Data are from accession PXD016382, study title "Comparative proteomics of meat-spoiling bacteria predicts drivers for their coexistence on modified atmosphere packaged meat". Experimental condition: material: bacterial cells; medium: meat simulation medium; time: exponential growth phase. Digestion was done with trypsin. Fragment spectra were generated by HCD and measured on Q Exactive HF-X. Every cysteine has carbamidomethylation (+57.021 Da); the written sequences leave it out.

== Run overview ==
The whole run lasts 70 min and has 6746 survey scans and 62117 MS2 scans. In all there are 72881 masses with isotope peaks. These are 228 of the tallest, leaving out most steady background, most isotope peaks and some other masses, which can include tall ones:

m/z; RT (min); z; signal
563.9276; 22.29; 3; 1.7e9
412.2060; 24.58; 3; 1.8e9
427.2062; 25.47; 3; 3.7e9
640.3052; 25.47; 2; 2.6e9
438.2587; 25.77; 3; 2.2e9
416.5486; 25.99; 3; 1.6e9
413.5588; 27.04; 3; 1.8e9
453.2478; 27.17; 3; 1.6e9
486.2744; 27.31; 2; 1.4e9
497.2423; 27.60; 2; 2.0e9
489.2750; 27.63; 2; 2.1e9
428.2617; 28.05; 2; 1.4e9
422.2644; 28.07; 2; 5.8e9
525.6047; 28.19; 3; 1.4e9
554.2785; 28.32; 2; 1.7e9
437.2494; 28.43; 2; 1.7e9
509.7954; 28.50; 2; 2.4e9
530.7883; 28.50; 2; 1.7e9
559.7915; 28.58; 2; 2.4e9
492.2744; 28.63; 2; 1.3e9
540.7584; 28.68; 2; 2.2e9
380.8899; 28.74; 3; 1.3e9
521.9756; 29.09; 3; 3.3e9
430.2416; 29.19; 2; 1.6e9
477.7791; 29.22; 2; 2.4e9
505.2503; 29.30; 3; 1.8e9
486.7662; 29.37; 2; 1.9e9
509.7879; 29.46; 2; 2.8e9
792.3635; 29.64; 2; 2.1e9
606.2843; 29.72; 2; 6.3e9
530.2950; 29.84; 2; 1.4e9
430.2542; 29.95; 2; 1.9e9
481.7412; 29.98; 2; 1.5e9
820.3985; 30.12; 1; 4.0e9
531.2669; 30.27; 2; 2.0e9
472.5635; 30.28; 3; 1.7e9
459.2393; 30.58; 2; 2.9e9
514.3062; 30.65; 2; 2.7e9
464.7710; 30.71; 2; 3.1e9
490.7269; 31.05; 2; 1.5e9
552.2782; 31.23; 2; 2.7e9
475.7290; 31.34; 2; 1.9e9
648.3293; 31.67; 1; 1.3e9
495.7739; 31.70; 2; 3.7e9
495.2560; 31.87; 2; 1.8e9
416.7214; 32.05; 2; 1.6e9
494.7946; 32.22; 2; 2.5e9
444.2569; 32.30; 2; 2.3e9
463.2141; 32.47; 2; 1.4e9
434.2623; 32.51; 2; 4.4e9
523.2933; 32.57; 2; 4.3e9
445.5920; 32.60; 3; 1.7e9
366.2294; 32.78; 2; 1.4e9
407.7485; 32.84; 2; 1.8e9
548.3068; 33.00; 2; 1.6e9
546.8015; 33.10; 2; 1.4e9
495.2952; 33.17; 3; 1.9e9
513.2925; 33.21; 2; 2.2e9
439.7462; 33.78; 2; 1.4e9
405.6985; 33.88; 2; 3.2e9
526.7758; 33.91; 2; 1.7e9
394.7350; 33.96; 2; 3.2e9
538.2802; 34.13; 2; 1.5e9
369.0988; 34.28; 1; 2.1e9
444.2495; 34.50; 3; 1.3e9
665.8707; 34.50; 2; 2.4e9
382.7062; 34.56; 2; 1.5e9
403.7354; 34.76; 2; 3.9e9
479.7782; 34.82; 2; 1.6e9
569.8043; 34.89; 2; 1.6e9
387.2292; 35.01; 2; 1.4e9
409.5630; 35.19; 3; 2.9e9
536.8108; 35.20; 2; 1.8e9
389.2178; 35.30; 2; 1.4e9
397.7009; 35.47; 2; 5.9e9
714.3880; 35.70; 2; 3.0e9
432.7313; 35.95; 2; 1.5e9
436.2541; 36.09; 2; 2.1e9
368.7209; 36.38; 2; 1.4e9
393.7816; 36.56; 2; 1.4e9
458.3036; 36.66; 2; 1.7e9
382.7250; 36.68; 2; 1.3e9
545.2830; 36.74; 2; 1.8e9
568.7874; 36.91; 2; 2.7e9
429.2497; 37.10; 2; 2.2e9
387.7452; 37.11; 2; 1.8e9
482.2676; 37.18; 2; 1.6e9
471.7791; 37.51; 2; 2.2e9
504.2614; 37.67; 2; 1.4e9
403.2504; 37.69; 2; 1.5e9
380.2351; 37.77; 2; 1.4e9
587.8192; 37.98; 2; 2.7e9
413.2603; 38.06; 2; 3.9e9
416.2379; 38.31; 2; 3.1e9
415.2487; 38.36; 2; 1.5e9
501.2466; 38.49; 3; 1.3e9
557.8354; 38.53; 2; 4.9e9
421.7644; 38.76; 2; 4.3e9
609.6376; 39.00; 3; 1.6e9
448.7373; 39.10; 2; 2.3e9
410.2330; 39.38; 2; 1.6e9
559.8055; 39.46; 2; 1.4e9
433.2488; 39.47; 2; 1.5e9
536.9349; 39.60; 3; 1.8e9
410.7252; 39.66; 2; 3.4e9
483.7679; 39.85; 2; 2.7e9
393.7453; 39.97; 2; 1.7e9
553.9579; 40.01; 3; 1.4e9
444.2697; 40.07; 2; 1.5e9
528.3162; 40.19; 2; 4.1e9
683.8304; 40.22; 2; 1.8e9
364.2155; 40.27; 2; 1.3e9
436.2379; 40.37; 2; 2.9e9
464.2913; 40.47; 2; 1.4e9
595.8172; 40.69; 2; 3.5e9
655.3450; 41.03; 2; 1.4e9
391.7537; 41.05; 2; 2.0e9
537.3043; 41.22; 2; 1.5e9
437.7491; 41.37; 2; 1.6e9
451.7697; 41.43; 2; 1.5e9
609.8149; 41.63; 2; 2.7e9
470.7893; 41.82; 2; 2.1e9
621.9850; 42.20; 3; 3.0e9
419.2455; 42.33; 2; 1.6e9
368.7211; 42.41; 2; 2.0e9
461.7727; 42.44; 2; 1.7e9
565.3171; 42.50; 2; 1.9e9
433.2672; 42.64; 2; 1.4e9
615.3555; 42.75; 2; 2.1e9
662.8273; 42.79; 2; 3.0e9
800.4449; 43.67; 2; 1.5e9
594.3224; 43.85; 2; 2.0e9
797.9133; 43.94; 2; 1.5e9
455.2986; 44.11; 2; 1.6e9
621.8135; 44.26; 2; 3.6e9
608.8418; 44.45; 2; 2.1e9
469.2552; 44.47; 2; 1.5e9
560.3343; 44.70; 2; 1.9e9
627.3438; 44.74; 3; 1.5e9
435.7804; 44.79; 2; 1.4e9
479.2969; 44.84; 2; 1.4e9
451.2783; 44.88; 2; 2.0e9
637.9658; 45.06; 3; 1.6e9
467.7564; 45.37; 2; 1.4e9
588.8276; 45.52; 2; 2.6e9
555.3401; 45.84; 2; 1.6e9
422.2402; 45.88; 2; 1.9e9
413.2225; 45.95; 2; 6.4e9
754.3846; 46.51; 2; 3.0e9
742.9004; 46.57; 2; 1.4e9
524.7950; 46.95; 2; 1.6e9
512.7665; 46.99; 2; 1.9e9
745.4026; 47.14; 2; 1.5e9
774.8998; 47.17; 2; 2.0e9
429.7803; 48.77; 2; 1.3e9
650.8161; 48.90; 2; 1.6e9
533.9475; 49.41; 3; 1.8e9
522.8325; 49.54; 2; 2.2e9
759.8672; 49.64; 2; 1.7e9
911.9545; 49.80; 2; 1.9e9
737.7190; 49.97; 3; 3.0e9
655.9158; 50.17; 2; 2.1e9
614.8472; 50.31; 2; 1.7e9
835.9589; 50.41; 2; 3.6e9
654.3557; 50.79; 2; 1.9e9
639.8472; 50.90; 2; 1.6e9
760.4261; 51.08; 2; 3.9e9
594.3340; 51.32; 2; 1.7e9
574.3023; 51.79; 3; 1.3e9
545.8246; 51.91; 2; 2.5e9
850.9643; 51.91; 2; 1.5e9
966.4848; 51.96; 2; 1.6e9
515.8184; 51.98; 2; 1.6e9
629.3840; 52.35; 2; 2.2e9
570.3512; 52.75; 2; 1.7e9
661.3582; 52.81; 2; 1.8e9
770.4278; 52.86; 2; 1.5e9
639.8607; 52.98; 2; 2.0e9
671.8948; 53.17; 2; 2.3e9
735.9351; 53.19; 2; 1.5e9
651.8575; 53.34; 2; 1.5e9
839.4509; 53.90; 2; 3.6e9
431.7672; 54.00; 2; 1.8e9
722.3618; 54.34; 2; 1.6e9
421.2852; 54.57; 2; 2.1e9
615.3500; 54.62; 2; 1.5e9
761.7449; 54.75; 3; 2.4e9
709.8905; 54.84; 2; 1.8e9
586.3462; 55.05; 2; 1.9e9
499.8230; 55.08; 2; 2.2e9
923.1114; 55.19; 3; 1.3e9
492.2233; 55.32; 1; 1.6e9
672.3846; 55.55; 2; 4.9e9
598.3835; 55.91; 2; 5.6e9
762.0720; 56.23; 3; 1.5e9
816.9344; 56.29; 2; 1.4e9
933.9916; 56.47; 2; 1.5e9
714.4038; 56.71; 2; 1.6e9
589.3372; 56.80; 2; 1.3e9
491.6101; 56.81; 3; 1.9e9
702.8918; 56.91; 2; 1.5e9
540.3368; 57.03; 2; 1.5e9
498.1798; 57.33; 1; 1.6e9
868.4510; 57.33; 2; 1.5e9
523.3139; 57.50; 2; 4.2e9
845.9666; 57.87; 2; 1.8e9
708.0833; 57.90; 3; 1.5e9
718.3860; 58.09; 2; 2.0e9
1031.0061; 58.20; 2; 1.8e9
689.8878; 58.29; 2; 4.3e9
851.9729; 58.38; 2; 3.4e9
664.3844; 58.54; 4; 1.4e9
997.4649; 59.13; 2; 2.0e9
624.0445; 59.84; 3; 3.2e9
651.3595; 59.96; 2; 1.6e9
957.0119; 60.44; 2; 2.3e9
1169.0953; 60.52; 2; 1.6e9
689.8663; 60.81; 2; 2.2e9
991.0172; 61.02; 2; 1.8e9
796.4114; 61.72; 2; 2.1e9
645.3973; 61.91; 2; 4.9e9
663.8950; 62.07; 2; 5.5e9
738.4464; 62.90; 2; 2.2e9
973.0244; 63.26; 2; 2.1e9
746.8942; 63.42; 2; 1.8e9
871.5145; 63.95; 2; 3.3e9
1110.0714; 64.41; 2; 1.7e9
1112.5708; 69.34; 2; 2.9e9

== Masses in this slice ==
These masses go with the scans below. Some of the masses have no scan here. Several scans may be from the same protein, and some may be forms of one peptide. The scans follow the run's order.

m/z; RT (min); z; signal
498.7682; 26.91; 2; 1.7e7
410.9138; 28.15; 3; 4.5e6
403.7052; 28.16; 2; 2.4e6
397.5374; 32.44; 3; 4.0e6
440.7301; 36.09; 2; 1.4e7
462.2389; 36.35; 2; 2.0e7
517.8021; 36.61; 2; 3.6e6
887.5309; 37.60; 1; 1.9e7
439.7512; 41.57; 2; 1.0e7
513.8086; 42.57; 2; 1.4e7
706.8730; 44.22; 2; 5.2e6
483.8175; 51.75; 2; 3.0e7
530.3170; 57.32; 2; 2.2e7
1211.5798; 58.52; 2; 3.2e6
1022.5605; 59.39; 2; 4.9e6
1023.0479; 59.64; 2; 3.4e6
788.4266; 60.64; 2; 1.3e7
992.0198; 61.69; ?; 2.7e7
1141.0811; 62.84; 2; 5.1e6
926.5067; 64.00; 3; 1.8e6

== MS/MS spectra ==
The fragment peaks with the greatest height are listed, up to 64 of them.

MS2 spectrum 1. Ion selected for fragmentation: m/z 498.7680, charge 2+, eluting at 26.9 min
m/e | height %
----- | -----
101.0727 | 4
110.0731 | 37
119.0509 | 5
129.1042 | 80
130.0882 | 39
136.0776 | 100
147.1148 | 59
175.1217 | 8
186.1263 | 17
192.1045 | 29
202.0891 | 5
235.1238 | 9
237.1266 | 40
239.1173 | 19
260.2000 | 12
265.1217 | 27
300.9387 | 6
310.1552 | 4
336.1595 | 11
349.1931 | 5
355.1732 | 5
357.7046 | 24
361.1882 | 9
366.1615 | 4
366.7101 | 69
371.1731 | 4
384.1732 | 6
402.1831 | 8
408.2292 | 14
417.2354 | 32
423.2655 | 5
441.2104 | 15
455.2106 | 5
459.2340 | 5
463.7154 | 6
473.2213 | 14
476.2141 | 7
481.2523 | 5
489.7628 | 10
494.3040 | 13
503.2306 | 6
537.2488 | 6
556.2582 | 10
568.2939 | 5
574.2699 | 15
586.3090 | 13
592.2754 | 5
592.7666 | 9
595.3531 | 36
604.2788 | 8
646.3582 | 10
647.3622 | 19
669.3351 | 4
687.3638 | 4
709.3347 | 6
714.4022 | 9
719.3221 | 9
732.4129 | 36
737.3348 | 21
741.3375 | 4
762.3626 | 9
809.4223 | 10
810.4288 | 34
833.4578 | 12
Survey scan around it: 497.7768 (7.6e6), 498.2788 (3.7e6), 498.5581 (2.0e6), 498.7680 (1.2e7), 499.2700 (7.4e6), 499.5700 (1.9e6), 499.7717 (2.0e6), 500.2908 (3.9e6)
Fragment annotation:
- 147.1148: y1
- 260.2000: y2
- 423.2655: y3
- 494.3040: y4
- 595.3531: y5
- 732.4129: y6
- 366.7101: y6²⁺
- 833.4578: y7
- 417.2354: y7²⁺
- 265.1217: b2
- 402.1831: b3
- 503.2306: b4
- 574.2699: b5
- 737.3348: b6
- 129.1042: y1-H2O
- 130.0882: y1-NH3
- 714.4022: y6-H2O
- 357.7046: y6-H2O²⁺
- 408.2292: y7-H2O²⁺
- 384.1732: b3-H2O
- 556.2582: b5-H2O
- 719.3221: b6-H2O
- 237.1266: a2
- 709.3347: a6
- 489.7628: parent-H2O²⁺
- 239.1173: int(TH)
- 310.1552: int(HTA)
- 336.1595: int(TAY)
- 473.2213: int(HTAY)
- 110.0731: imm. H
- 136.0776: imm. Y
Possible peptides:
1) YTHTAYIK (very high)

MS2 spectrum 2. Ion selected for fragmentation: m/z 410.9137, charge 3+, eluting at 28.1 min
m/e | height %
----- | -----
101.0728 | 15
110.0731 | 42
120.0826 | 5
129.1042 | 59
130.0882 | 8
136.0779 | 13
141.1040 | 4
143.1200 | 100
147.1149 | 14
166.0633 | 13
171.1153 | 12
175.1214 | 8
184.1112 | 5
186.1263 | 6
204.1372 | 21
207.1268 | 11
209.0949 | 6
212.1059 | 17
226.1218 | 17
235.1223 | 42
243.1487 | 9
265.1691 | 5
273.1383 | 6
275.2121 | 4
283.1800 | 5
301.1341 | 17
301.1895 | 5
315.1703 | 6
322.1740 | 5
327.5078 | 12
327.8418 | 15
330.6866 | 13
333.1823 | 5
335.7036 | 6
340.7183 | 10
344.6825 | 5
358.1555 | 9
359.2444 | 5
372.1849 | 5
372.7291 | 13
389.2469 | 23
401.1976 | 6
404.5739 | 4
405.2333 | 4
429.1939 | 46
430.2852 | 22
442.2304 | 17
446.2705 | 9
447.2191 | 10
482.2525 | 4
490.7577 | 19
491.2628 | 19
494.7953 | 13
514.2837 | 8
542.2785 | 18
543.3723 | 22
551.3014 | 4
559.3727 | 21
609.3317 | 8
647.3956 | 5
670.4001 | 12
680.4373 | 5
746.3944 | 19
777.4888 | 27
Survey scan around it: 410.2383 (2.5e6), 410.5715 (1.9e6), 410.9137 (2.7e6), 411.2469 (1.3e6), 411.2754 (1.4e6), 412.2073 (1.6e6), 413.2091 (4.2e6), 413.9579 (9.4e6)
Fragment annotation:
- 175.1214: y1
- 359.2444: y3
- 430.2852: y4
- 543.3723: y5
- 680.4373: y6
- 340.7183: y6²⁺
- 777.4888: y7
- 389.2469: y7²⁺
- 446.2705: y8²⁺
- 494.7953: y9²⁺
- 243.1487: b2
- 551.3014: b5
- 344.6825: b6²⁺
- 226.1218: b2-NH3
- 405.2333: parent-NH3³⁺
- 110.0731: imm. H
Possible peptides:
1) KNPNPHLAIAR (very high)

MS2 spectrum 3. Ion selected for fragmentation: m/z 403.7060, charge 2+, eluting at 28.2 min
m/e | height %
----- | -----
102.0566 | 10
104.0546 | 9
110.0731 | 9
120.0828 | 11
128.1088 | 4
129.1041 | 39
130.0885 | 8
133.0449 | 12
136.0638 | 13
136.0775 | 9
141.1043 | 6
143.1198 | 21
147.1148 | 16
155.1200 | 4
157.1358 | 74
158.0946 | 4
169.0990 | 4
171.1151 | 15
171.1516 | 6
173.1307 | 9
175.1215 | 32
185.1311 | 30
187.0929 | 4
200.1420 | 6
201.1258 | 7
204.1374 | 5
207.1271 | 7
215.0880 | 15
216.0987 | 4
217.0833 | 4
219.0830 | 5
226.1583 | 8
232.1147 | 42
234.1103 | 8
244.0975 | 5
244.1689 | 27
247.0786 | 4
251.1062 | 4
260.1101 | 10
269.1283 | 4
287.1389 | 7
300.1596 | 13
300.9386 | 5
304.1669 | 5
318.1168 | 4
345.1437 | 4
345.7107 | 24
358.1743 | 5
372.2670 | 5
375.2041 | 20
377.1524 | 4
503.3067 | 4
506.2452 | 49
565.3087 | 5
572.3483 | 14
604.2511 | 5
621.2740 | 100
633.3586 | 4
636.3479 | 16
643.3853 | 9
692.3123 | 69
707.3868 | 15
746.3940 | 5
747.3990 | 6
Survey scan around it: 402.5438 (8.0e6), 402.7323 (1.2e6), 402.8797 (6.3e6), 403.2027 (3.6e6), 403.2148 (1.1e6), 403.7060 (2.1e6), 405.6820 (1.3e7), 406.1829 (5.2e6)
Fragment annotation:
- 175.1215: y1
- 304.1669: y2
- 375.2041: y3
- 506.2452: y4
- 621.2740: y5
- 692.3123: y6
- 185.1311: b2
- 300.1596: b3
- 158.0946: y1-NH3
- 287.1389: y2-NH3
- 358.1743: y3-NH3
- 604.2511: y5-NH3
- 157.1358: a2
- 219.0830: int(DM-CO)
- 247.0786: int(DM)
- 318.1168: int(ADM)
- 102.0566: imm. E
- 104.0546: imm. M
Possible peptides:
1) LADMAER as its M+1 isotope (very high)

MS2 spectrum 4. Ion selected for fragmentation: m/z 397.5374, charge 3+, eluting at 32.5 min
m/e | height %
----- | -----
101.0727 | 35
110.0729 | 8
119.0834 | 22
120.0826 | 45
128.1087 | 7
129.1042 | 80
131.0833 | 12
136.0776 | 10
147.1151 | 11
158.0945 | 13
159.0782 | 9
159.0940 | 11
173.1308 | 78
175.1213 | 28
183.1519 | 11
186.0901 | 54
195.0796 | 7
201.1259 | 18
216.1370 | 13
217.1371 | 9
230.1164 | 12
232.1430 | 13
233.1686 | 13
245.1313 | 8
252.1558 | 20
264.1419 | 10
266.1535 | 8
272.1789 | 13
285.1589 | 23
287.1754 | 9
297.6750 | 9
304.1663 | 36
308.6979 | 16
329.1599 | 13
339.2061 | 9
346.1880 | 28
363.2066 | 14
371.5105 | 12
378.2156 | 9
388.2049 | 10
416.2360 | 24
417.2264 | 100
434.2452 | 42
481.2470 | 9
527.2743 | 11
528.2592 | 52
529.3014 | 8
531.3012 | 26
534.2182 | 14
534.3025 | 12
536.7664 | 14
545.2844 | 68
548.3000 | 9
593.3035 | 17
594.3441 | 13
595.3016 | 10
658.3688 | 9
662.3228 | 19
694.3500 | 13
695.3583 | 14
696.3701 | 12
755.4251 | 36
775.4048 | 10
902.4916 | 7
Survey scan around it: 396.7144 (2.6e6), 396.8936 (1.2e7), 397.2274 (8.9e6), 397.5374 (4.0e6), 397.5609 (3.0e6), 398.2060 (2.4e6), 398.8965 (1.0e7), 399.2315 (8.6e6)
Fragment annotation:
- 175.1213: y1
- 304.1663: y2
- 534.2182: y4
- 662.3228: y5
- 775.4048: y6
- 388.2049: y6²⁺
- 481.2470: y7²⁺
- 230.1164: b2
- 158.0945: y1-NH3
- 536.7664: y8-NH3²⁺
- 101.0727: imm. Q
- 159.0940: imm. W
Possible peptides:
1) TQWLKDDER (high)

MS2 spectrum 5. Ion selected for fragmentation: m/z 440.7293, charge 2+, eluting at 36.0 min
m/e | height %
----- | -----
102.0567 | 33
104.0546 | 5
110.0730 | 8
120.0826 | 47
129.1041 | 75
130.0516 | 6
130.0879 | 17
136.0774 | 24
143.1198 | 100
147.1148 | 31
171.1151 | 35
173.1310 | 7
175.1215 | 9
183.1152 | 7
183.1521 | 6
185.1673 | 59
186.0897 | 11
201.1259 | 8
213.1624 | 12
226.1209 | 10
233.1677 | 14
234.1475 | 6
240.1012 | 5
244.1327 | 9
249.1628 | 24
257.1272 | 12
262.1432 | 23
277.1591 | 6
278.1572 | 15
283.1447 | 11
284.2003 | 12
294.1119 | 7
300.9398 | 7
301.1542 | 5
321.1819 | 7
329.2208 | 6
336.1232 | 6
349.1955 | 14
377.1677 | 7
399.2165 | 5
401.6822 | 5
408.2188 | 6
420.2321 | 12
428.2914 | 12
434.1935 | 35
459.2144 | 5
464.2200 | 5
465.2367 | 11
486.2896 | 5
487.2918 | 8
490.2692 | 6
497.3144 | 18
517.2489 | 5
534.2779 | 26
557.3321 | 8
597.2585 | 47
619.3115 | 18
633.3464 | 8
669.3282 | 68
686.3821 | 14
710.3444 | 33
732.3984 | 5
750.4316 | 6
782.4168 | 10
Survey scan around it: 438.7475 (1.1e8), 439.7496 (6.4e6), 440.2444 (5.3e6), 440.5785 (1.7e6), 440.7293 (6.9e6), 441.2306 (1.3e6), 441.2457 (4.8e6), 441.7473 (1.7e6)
Fragment annotation:
- 262.1432: y2
- 377.1677: y3
- 434.1935: y4
- 597.2585: y5
- 710.3444: y6
- 171.1151: b2
- 284.2003: b3
- 619.3115: b6
- 244.1327: y2-H2O
- 143.1198: a2
- 301.1542: int(GDK)
- 336.1232: int(YGD)
- 464.2200: int(YGDK)
- 136.0774: imm. Y
Possible peptides:
1) GILYGDKD (very high)
Probable co-eluting peptide: KVTVEEVNAAMK (3+), giving y1 147.1148, y2 278.1572, b3 329.2208, y3 349.1955, y4 420.2321, b4 428.2914, y5 534.2779, b5 557.3321, y6 633.3464, b6 686.3821

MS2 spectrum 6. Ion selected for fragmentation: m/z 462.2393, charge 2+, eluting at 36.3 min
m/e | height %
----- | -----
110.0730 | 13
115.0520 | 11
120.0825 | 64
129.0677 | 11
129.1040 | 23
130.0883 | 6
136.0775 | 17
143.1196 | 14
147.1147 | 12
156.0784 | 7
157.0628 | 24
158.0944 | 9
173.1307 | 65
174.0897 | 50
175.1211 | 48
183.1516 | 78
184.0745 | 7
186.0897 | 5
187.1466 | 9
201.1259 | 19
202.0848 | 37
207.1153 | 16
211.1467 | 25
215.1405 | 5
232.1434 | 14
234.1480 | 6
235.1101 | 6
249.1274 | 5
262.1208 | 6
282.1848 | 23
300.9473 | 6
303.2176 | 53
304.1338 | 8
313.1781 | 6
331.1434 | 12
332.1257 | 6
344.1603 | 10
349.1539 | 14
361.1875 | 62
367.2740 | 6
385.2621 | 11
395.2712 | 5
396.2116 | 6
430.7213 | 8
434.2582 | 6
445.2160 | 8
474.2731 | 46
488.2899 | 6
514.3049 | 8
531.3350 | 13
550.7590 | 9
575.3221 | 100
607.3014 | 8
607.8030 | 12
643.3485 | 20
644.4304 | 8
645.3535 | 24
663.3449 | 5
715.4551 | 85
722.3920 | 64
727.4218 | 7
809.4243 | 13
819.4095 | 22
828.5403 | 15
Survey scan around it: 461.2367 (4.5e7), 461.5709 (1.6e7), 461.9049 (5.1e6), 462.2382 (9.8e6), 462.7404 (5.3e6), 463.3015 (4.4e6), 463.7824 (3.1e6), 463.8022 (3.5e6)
Fragment annotation:
- 175.1211: y1
- 361.1875: y3
- 474.2731: y4
- 575.3221: y5
- 722.3920: y6
- 809.4243: y7
- 202.0848: b2
- 349.1539: b3
- 158.0944: y1-NH3
- 344.1603: y3-NH3
- 396.2116: y7-H2O²⁺
- 184.0745: b2-H2O
- 331.1434: b3-H2O
- 332.1257: b3-NH3
- 174.0897: a2
- 187.1466: int(TI-CO)
- 207.1153: int(SF-CO)
- 215.1405: int(TI)
- 235.1101: int(SF)
- 249.1274: int(FT)
- 120.0825: imm. F
Possible peptides:
1) NSFTIGER (very high)

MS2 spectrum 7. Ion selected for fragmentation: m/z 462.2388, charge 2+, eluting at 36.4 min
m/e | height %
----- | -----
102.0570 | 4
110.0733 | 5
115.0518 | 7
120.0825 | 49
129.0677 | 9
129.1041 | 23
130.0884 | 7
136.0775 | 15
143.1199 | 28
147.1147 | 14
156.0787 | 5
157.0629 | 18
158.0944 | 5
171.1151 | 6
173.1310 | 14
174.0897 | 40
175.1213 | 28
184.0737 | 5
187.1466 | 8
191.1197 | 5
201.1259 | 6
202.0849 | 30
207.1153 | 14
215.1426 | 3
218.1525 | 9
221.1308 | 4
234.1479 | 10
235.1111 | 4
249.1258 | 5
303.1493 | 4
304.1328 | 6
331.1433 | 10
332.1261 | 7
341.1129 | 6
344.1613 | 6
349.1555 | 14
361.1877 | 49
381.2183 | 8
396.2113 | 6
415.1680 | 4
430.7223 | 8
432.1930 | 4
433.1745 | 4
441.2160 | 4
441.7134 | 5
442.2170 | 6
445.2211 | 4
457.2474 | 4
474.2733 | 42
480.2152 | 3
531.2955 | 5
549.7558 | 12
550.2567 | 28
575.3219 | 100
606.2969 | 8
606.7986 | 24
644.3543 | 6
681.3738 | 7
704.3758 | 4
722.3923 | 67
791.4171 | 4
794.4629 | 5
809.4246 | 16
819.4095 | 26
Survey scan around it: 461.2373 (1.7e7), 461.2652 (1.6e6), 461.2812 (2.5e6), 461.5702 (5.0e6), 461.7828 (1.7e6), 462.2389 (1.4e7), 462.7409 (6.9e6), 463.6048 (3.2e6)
The same precursor as scan 6 and at about the same time. The peaks in common include that scan's b2, b3, y1, y3, y4, y5, y6 and y7.
Fragment annotation:
- 175.1213: y1
- 361.1877: y3
- 474.2733: y4
- 575.3219: y5
- 722.3923: y6
- 809.4246: y7
- 202.0849: b2
- 349.1555: b3
- 158.0944: y1-NH3
- 344.1613: y3-NH3
- 457.2474: y4-NH3
- 704.3758: y6-H2O
- 791.4171: y7-H2O
- 396.2113: y7-H2O²⁺
- 184.0737: b2-H2O
- 331.1433: b3-H2O
- 332.1261: b3-NH3
- 432.1930: b4-H2O
- 433.1745: b4-NH3
- 174.0897: a2
- 143.1199: int(IG-CO)
- 171.1151: int(IG)
- 187.1466: int(TI-CO)
- 207.1153: int(SF-CO)
- 215.1426: int(TI)
- 221.1308: int(FT-CO)
- 235.1111: int(SF)
- 249.1258: int(FT)
- 102.0570: imm. E
- 120.0825: imm. F
Possible peptides:
1) NSFTIGER (very high)

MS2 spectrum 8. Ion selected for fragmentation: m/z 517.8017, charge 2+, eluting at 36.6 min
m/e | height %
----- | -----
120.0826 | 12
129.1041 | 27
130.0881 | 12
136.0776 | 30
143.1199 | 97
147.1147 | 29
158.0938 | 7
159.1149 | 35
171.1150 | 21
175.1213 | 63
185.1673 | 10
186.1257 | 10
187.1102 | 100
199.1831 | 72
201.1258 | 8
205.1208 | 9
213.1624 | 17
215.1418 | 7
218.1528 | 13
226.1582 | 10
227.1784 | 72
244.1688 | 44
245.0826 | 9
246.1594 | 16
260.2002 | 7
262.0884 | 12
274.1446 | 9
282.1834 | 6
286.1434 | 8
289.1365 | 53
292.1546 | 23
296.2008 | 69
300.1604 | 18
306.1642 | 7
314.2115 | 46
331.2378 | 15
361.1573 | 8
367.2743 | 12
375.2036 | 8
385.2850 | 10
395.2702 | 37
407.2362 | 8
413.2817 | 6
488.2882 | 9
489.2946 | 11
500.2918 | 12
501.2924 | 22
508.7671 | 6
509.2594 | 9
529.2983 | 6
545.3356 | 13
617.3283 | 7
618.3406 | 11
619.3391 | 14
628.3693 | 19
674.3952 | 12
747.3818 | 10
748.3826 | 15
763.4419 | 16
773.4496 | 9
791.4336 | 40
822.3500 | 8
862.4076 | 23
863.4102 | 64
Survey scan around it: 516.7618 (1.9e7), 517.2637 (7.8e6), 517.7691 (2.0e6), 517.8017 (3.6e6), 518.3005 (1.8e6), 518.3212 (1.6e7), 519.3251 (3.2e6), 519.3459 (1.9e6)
Fragment annotation:
- 147.1147: y1
- 244.1688: y2
- 407.2362: y3
- 529.2983: b4
- 628.3693: b5
- 791.4336: b6
- 129.1041: y1-H2O
- 130.0881: y1-NH3
- 226.1582: y2-H2O
- 763.4419: a6
- 136.0776: imm. Y
Possible peptides:
1) RMQLVYPK (high)

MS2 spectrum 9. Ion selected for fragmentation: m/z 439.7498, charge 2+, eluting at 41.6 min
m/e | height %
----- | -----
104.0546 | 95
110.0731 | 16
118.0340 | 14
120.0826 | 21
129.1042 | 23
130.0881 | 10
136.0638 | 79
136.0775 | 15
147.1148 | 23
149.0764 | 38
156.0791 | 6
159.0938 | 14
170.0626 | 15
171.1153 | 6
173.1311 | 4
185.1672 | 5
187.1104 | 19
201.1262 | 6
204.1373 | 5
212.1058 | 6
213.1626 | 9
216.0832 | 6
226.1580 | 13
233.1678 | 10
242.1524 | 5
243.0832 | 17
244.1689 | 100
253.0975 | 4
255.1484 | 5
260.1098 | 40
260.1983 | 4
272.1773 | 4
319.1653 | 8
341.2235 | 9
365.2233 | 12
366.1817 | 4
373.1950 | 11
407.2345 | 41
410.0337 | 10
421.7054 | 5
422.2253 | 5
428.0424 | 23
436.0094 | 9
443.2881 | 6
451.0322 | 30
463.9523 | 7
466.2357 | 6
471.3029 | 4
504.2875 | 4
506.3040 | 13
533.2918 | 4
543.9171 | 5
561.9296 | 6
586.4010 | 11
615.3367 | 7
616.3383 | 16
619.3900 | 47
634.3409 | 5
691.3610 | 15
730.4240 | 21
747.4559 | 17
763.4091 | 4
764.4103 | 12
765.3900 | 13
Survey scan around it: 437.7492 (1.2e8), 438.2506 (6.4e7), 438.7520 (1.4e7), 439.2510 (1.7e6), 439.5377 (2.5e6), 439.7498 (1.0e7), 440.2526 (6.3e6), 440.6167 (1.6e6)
Relative to scan 8, this peptide measures about 156.10 Da lighter. The peaks in common include that scan's y1, y2 and y3. Shifted by that mass: that scan's b4 to 373.1950 (b3 here).
Fragment annotation:
- 147.1148: y1
- 244.1689: y2
- 407.2345: y3
- 506.3040: y4
- 619.3900: y5
- 747.4559: y6
- 260.1098: b2
- 373.1950: b3
- 129.1042: y1-H2O
- 130.0881: y1-NH3
- 226.1580: y2-H2O
- 730.4240: y6-NH3
- 243.0832: b2-NH3
- 185.1672: int(LV-CO)
- 213.1626: int(LV)
- 242.1524: int(QL)
- 341.2235: int(QLV)
- 504.2875: int(QLVY)
- 104.0546: imm. M
- 136.0775: imm. Y
Possible peptides:
1) MQLVYPK (very high)

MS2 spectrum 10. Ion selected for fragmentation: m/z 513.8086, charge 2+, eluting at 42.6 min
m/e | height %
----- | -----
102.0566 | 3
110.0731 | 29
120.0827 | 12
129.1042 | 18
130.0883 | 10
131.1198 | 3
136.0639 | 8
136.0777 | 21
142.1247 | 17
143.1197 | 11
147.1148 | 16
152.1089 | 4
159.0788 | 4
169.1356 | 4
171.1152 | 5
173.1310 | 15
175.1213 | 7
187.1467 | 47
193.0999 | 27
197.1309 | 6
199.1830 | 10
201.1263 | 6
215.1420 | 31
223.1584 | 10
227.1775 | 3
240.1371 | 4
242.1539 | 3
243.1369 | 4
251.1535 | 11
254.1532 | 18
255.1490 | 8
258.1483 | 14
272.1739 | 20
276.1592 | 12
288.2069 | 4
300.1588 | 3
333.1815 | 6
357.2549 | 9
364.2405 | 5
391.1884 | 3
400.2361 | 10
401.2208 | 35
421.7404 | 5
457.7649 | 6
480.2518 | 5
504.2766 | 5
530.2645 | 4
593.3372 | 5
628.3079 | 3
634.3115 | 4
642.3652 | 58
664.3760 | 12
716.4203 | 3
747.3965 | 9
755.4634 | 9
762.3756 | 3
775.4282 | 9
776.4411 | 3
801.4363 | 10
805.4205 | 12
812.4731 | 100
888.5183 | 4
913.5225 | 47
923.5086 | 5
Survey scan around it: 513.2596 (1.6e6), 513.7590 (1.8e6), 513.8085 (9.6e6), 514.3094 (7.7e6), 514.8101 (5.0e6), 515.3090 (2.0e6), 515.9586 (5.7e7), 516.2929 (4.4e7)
Fragment annotation:
- 175.1213: y1
- 272.1739: y2
- 400.2361: y3
- 642.3652: y5
- 812.4731: y7
- 913.5225: y8
- 215.1420: b2
- 255.1490: y2-NH3
- 197.1309: b2-H2O
- 254.1532: b3-H2O
- 187.1467: a2
- 143.1197: int(GI-CO)
- 159.0788: int(TG)
- 171.1152: int(GI)
- 242.1539: int(LQ)
- 243.1369: int(IE)
- 300.1588: int(GIE)
- 102.0566: imm. E
Possible peptides:
1) ITGIELQPR (high)
Probable co-eluting peptide: LLHAIFGEK (2+), giving y1 147.1148, b2 227.1775, y2 276.1592, y3 333.1815, b3 364.2405, y4 480.2518, y5 593.3372, y6 664.3760, y7 801.4363

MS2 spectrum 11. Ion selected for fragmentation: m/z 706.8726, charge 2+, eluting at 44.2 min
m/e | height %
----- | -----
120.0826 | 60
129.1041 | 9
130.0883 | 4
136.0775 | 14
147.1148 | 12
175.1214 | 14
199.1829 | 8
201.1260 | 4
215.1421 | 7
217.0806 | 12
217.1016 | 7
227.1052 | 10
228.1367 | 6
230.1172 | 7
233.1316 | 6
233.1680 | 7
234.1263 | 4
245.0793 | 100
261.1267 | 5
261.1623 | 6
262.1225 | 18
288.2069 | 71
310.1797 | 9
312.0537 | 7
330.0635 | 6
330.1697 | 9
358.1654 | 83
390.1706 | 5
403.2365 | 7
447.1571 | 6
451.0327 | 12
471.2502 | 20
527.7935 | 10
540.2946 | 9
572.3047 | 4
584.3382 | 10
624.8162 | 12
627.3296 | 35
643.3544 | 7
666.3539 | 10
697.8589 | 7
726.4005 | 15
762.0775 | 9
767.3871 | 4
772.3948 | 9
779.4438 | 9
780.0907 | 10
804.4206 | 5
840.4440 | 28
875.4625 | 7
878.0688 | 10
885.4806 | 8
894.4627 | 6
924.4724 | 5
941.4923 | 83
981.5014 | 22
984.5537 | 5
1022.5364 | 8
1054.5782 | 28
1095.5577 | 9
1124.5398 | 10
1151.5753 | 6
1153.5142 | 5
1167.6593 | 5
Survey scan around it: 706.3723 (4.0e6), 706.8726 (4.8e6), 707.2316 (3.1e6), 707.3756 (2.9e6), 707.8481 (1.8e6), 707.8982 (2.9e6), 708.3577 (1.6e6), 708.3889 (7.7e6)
Fragment annotation:
- 175.1214: y1
- 288.2069: y2
- 403.2365: y3
- 540.2946: y4
- 627.3296: y5
- 726.4005: y6
- 840.4440: y7
- 941.4923: y8
- 1054.5782: y9
- 527.7935: y9²⁺
- 1167.6593: y10
- 584.3382: y10²⁺
- 245.0793: b2
- 358.1654: b3
- 471.2502: b4
- 572.3047: b5
- 1124.5398: b10
- 924.4724: y8-NH3
- 330.1697: a3
- 697.8589: parent-NH3²⁺
- 215.1421: int(IT)
Possible peptides:
1) DELITNVSHDIR as its M+1 isotope (very high)

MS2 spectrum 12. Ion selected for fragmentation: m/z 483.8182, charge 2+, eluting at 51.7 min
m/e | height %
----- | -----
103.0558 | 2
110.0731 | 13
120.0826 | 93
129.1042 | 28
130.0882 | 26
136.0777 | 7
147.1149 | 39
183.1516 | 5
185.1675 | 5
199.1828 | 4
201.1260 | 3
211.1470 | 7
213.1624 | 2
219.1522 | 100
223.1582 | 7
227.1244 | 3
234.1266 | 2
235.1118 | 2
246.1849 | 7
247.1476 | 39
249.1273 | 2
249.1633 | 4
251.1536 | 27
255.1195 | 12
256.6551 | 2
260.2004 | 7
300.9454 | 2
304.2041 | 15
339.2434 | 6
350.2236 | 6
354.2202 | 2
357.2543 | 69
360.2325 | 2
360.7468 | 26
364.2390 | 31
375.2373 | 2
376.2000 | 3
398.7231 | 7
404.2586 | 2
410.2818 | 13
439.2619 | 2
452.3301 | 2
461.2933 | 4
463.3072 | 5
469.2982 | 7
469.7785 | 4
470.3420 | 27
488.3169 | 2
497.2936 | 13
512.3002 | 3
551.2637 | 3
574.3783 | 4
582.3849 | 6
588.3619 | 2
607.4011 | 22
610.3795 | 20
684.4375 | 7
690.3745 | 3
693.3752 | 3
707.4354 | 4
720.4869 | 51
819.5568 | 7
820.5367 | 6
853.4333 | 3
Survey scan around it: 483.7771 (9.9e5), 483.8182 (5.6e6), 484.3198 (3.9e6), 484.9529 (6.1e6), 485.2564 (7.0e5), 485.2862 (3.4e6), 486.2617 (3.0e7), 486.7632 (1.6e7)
Fragment annotation:
- 147.1149: y1
- 260.2004: y2
- 357.2543: y3
- 470.3420: y4
- 607.4011: y5
- 304.2041: y5²⁺
- 720.4869: y6
- 360.7468: y6²⁺
- 819.5568: y7
- 410.2818: y7²⁺
- 247.1476: b2
- 360.2325: b3
- 497.2936: b4
- 610.3795: b5
- 707.4354: b6
- 354.2202: b6²⁺
- 129.1042: y1-H2O
- 130.0882: y1-NH3
- 339.2434: y3-H2O
- 452.3301: y4-H2O
- 219.1522: a2
- 469.2982: a4
- 582.3849: a5
- 183.1516: int(LP-CO)
- 185.1675: int(VL-CO)
- 211.1470: int(LP)
- 213.1624: int(VL)
- 223.1582: int(LH-CO)
- 251.1536: int(LH)
- 350.2236: int(VLH)
- 364.2390: int(LHL)
- 461.2933: int(LHLP)
- 463.3072: int(VLHL)
- 110.0731: imm. H
- 120.0826: imm. F
Possible peptides:
1) FVLHLPLK (very high)

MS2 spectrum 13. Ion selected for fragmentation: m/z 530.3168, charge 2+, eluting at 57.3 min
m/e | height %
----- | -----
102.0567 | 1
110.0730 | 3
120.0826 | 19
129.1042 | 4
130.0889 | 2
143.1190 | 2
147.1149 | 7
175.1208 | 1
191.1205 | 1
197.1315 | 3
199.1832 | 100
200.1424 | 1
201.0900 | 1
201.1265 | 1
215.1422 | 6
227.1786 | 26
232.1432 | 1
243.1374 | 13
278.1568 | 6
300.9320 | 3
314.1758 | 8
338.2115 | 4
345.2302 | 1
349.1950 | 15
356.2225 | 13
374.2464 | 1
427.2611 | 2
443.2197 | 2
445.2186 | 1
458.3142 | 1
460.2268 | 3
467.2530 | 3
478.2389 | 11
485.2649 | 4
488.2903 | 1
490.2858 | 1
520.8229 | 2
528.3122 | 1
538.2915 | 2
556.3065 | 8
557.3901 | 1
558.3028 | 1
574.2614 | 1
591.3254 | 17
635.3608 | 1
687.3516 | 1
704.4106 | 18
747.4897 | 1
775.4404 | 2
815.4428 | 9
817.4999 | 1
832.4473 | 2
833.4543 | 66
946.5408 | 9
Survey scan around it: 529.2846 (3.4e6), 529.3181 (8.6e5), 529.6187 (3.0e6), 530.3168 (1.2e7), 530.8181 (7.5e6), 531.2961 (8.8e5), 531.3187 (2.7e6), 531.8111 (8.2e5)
Fragment annotation:
- 147.1149: y1
- 278.1568: y2
- 349.1950: y3
- 478.2389: y4
- 591.3254: y5
- 704.4106: y6
- 833.4543: y7
- 946.5408: y8
- 227.1786: b2
- 356.2225: b3
- 129.1042: y1-H2O
- 130.0889: y1-NH3
- 460.2268: y4-H2O
- 815.4428: y7-H2O
- 338.2115: b3-H2O
- 199.1832: a2
- 201.0900: int(EA)
- 215.1422: int(IE-CO)
- 243.1374: int(IE)
- 314.1758: int(LEA)
- 427.2611: int(ILEA)
- 445.2186: int(LEAM)
- 485.2649: int(EILE)
- 102.0567: imm. E
Possible peptides:
1) LIEILEAMK (very high)

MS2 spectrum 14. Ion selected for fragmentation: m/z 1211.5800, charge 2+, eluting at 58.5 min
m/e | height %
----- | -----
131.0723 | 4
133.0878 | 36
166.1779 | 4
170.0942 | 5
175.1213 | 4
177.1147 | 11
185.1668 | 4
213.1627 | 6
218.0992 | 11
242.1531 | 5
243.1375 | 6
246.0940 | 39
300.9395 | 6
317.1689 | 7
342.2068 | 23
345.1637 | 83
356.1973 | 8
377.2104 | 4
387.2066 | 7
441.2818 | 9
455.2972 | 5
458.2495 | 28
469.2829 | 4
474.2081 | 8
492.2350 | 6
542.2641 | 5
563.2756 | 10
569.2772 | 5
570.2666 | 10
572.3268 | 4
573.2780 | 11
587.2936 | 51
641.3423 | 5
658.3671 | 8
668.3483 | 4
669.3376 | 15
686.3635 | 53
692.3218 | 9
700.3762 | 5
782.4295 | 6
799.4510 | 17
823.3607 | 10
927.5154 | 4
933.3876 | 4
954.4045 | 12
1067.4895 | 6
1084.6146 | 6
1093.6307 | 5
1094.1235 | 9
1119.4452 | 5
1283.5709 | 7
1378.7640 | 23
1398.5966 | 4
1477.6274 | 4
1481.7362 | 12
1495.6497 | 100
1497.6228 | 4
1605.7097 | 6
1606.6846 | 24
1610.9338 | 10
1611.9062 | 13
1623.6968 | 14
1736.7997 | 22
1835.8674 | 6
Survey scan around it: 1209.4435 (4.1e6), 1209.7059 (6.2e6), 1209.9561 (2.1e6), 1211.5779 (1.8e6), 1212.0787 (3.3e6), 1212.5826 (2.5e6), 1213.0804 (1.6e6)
Fragment annotation:
- 377.2104: y3
- 492.2350: y4
- 563.2756: y5
- 692.3218: y6
- 823.3607: y7
- 954.4045: y8
- 1067.4895: y9
- 1283.5709: y11
- 1398.5966: y12
- 1495.6497: y13
- 1623.6968: y14
- 1736.7997: y15
- 1835.8674: y16
- 246.0940: b2
- 345.1637: b3
- 458.2495: b4
- 587.2936: b5
- 686.3635: b6
- 799.4510: b7
- 927.5154: b8
- 1477.6274: y13-H2O
- 1605.7097: y14-H2O
- 1606.6846: y14-NH3
- 569.2772: b5-H2O
- 570.2666: b5-NH3
- 668.3483: b6-H2O
- 669.3376: b6-NH3
- 782.4295: b7-NH3
- 218.0992: a2
- 317.1689: a3
- 658.3671: a6
- 185.1668: int(VI-CO)
- 213.1627: int(VI)
- 242.1531: int(IQ)
- 243.1375: int(IE)
- 342.2068: int(VIE)
Possible peptides:
1) NMVIEVIQPDSEIMMEADTEK (very high)

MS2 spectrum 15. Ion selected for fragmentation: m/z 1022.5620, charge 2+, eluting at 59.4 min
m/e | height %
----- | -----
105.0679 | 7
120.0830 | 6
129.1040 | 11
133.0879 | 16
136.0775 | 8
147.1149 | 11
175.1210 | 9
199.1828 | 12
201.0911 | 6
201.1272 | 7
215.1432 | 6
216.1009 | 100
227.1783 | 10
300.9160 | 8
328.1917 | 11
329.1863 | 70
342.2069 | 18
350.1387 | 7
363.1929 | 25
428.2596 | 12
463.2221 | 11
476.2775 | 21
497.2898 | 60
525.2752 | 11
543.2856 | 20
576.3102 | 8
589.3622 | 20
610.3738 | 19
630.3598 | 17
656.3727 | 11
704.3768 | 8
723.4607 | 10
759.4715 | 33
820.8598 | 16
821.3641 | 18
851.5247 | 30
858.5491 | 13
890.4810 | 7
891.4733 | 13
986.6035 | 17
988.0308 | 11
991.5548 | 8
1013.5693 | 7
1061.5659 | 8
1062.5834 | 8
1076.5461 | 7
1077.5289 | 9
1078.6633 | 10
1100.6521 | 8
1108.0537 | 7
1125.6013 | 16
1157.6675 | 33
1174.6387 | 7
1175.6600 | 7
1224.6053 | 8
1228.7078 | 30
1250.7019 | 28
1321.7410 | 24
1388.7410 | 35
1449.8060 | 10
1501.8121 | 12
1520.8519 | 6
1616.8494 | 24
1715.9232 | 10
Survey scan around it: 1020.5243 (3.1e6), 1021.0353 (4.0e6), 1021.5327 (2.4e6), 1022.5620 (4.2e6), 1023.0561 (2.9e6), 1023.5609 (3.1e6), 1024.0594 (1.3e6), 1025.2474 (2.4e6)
Fragment annotation:
- 147.1149: y1
- 363.1929: y3
- 476.2775: y4
- 589.3622: y5
- 759.4715: y7
- 858.5491: y8
- 986.6035: y10
- 1100.6521: y11
- 1157.6675: y12
- 1228.7078: y13
- 1388.7410: y14
- 1501.8121: y15
- 1616.8494: y16
- 1715.9232: y17
- 216.1009: b2
- 329.1863: b3
- 428.2596: b4
- 543.2856: b5
- 656.3727: b6
- 129.1040: y1-H2O
- 525.2752: b5-H2O
- 199.1828: int(LL-CO)
- 201.1272: int(LS)
- 227.1783: int(LL)
- 328.1917: int(IVD)
Possible peptides:
1) SQIVDLCAGNGAVGLLLSEK (high)

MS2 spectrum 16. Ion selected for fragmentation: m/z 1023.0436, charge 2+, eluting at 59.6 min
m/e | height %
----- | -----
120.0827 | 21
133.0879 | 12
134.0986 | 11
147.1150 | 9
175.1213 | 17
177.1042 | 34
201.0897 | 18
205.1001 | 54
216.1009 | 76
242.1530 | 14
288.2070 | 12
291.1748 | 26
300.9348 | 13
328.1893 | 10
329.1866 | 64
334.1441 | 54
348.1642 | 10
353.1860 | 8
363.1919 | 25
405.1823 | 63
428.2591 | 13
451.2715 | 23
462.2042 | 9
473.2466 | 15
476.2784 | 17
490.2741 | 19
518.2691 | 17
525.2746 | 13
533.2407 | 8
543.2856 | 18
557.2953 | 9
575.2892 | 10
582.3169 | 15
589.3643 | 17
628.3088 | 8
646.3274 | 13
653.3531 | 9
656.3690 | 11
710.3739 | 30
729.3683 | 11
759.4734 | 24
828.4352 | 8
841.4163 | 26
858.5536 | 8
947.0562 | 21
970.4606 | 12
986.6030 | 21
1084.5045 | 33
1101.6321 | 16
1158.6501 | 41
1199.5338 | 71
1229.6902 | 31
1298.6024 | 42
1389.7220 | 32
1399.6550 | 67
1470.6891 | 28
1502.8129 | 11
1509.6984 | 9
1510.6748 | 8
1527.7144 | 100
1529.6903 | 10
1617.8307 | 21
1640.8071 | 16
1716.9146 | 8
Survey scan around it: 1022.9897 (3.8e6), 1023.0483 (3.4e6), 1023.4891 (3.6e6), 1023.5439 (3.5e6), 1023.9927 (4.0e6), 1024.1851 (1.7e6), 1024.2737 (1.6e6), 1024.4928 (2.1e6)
Relative to scan 15, the neutral mass is about 0.96 Da heavier. Shared peaks include that scan's b5, b6, y1, y3, y4, y5, y7 and y10. Shifted by that mass: scan 15's y11 to 1101.6321, y12 to 1158.6501, y13 to 1229.6902, y14 to 1389.7220, y16 to 1617.8307.
Fragment annotation:
- 147.1150: y1
- 363.1919: y3
- 476.2784: y4
- 589.3643: y5
- 759.4734: y7
- 986.6030: y10
- 1101.6321: y11
- 1158.6501: y12
- 1229.6902: y13
- 1389.7220: y14
- 1502.8129: y15
- 1617.8307: y16
- 1716.9146: y17
- 216.1009: b2
- 329.1866: b3
- 428.2591: b4
- 543.2856: b5
- 656.3690: b6
- 525.2746: b5-H2O
- 328.1893: int(IVD)
Possible peptides:
1) SQIVDLCAGN(deam)GAVGLLLSEK (very high)

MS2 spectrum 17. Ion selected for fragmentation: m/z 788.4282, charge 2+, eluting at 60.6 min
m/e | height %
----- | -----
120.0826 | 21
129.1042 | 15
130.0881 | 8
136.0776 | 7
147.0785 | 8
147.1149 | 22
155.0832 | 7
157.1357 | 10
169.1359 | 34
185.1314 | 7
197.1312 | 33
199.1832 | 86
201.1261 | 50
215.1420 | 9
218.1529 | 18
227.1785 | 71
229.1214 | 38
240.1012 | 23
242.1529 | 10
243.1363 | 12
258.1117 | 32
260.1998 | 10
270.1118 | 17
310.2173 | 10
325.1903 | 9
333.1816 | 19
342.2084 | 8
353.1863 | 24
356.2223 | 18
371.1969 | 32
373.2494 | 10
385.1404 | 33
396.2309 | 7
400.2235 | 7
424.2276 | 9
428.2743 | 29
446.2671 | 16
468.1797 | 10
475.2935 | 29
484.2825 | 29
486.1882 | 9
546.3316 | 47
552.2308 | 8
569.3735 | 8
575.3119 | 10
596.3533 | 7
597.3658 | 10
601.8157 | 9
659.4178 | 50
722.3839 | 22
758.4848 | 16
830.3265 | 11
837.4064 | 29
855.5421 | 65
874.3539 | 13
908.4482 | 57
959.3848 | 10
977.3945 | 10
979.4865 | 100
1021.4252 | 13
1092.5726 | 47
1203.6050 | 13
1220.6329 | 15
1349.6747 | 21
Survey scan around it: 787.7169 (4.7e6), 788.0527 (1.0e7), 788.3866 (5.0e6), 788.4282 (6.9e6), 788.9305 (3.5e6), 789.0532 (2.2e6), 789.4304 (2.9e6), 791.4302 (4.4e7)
Fragment annotation:
- 147.1149: y1
- 218.1529: y2
- 333.1816: y3
- 446.2671: y4
- 575.3119: y5
- 722.3839: y6
- 837.4064: y7
- 908.4482: y8
- 979.4865: y9
- 1092.5726: y10
- 1220.6329: y11
- 1349.6747: y12
- 227.1785: b2
- 356.2223: b3
- 484.2825: b4
- 597.3658: b5
- 129.1042: y1-H2O
- 130.0881: y1-NH3
- 201.1261: y2-NH3
- 1203.6050: y11-NH3
- 601.8157: y11-H2O²⁺
- 199.1832: a2
- 569.3735: a5
- 157.1357: int(LA-CO)
- 185.1314: int(LA)
- 215.1420: int(LE-CO)
- 229.1214: int(LD)
- 240.1012: int(EQ-H2O)
- 242.1529: int(QL)
- 243.1363: int(LE)
- 258.1117: int(EQ)
- 353.1863: int(LEQ-H2O)
- 371.1969: int(LEQ)
- 120.0826: imm. F
Possible peptides:
1) LLEQLAADFELDAK (very high)

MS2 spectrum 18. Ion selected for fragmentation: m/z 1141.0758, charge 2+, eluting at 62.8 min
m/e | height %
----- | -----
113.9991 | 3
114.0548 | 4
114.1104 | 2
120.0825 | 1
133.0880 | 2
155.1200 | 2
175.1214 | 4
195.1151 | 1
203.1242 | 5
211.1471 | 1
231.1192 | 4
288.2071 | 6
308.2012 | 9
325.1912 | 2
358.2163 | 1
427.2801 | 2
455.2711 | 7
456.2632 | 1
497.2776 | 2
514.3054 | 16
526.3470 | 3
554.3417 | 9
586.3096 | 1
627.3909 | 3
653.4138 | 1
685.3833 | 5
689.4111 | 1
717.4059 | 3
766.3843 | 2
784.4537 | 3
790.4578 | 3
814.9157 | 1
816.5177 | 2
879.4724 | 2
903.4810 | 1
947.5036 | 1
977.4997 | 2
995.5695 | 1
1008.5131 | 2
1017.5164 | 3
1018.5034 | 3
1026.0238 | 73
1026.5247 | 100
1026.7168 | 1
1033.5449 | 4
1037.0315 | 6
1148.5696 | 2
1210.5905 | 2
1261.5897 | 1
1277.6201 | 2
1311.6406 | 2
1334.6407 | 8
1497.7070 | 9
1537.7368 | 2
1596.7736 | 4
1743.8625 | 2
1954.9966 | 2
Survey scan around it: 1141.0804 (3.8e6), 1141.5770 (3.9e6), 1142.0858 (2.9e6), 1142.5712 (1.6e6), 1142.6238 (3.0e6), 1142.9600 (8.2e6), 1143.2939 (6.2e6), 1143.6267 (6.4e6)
Fragment annotation:
- 175.1214: y1
- 288.2071: y2
- 514.3054: y4
- 627.3909: y5
- 790.4578: y6
- 1033.5449: y8
- 1148.5696: y9
- 1277.6201: y10
- 1334.6407: y11
- 1497.7070: y12
- 1596.7736: y13
- 977.4997: y16²⁺
- 1026.0238: y17²⁺
- 231.1192: b2
- 685.3833: b6
- 784.4537: b7
- 497.2776: y4-NH3
- 1017.5164: y17-NH3²⁺
- 203.1242: a2
- 195.1151: int(PP)
- 211.1471: int(PL)
- 308.2012: int(PPL)
- 358.2163: int(PLF)
- 455.2711: int(PPLF)
- 554.3417: int(PPLFV)
- 717.4059: int(PPLFVY)
- 120.0825: imm. F
- 1026.5247: y17²⁺ 13C
Possible peptides:
1) VMPPLFVYGEDNEYLPEIR (very high)

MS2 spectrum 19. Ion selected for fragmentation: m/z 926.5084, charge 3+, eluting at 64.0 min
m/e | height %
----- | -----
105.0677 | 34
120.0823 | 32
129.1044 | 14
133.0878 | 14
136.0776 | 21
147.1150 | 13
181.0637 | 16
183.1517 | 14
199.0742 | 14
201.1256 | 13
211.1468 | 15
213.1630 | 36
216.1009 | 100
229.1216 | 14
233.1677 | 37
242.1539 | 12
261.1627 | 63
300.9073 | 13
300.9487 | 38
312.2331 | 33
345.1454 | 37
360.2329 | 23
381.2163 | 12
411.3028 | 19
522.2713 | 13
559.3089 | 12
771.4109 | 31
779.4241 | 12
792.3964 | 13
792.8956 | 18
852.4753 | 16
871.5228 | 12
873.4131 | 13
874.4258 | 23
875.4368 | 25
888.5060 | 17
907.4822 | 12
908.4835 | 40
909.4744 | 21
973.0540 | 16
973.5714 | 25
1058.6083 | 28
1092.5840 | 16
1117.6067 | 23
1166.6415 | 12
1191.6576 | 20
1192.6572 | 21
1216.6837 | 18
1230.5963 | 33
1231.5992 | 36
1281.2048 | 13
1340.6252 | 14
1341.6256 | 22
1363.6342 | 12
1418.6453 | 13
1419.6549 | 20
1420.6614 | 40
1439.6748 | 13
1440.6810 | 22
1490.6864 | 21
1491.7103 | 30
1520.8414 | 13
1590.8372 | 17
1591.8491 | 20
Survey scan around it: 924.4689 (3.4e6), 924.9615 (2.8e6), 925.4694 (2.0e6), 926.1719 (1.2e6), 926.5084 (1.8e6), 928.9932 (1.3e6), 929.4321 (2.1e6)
Fragment annotation:
- 147.1150: y1
- 381.2163: y3
- 771.4109: y7
- 908.4835: y8
- 1092.5840: y10
- 1191.6576: y11
- 1590.8372: y15
- 852.4753: y16²⁺
- 973.0540: y19²⁺
- 216.1009: b2
- 345.1454: b3
- 129.1044: y1-H2O
- 201.1256: y2-NH3
- 199.0742: b2-NH3
- 242.1539: int(GLA)
- 136.0776: imm. Y
- 1192.6572: y11 13C
- 1591.8491: y15 13C
Possible peptides:
1) SQETGGTGLGLAIAQSIVALHGGYIYAK as its M+2 isotope (moderate)
2) SQETGGTGLGLAIAQ(deam)SIVALHGGYIYAK as its M+1 isotope (very low)
Deamidation and a 13C precursor both add about 1 Da.

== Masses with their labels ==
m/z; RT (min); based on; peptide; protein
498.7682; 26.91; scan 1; YTHTAYIK; histidine kinase (A0A2R8A407)
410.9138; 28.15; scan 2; KNPNPHLAIAR; tRNA1(Val) (Adenine(37)-N6)-methyltransferase (A0AAW8R5L3)
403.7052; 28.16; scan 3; LADMAER as its M+1 isotope; tRNA1(Val) (Adenine(37)-N6)-methyltransferase (A0AAW8R5L3)
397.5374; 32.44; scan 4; TQWLKDDER; tRNA1(Val) (Adenine(37)-N6)-methyltransferase (A0AAW8R5L3)
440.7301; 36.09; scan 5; GILYGDKD; tRNA1(Val) (Adenine(37)-N6)-methyltransferase (A0AAW8R5L3)
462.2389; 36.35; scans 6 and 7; NSFTIGER; histidine kinase (A0A2R8A407)
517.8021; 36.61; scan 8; RMQLVYPK; tRNA1(Val) (Adenine(37)-N6)-methyltransferase (A0AAW8R5L3)
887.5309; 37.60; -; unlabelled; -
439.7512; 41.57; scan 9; MQLVYPK; tRNA1(Val) (Adenine(37)-N6)-methyltransferase (A0AAW8R5L3)
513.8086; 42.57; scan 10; ITGIELQPR; tRNA1(Val) (Adenine(37)-N6)-methyltransferase (A0AAW8R5L3)
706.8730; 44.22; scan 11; DELITNVSHDIR as its M+1 isotope; histidine kinase (A0A2R8A407)
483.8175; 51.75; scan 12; FVLHLPLK; histidine kinase (A0A2R8A407)
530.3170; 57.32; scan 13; LIEILEAMK; tRNA1(Val) (Adenine(37)-N6)-methyltransferase (A0AAW8R5L3)
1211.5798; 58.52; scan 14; NMVIEVIQPDSEIMMEADTEK; histidine kinase (A0A2R8A407)
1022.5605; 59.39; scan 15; SQIVDLCAGNGAVGLLLSEK; tRNA1(Val) (Adenine(37)-N6)-methyltransferase (A0AAW8R5L3)
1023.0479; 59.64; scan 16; SQIVDLCAGN(deam)GAVGLLLSEK; tRNA1(Val) (Adenine(37)-N6)-methyltransferase (A0AAW8R5L3)
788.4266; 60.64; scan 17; LLEQLAADFELDAK; histidine kinase (A0A2R8A407)
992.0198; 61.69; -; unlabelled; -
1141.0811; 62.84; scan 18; VMPPLFVYGEDNEYLPEIR; tRNA1(Val) (Adenine(37)-N6)-methyltransferase (A0AAW8R5L3)
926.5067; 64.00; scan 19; SQETGGTGLGLAIAQSIVALHGGYIYAK as its M+2 isotope (uncertain); histidine kinase (A0A2R8A407)

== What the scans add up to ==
- Scans 1, 6, 7, 11, 12, 14, 17 and 19: 7 peptides of histidine kinase (CKN69_02335, A0A2R8A407). These scans cover residues 52-59, 149-160, 187-194, 228-241, 244-264, 328-355 and 363-370 of its 378 residues.
- Scans 2, 3, 4, 5, 8, 9, 10, 13, 15, 16 and 18: 10 peptides of tRNA1(Val) (Adenine(37)-N6)-methyltransferase (MX635_01600, A0AAW8R5L3). These scans cover residues 2-10, 49-68, 73-88, 136-146, 179-187, 195-202 and 225-251 of its 251 residues.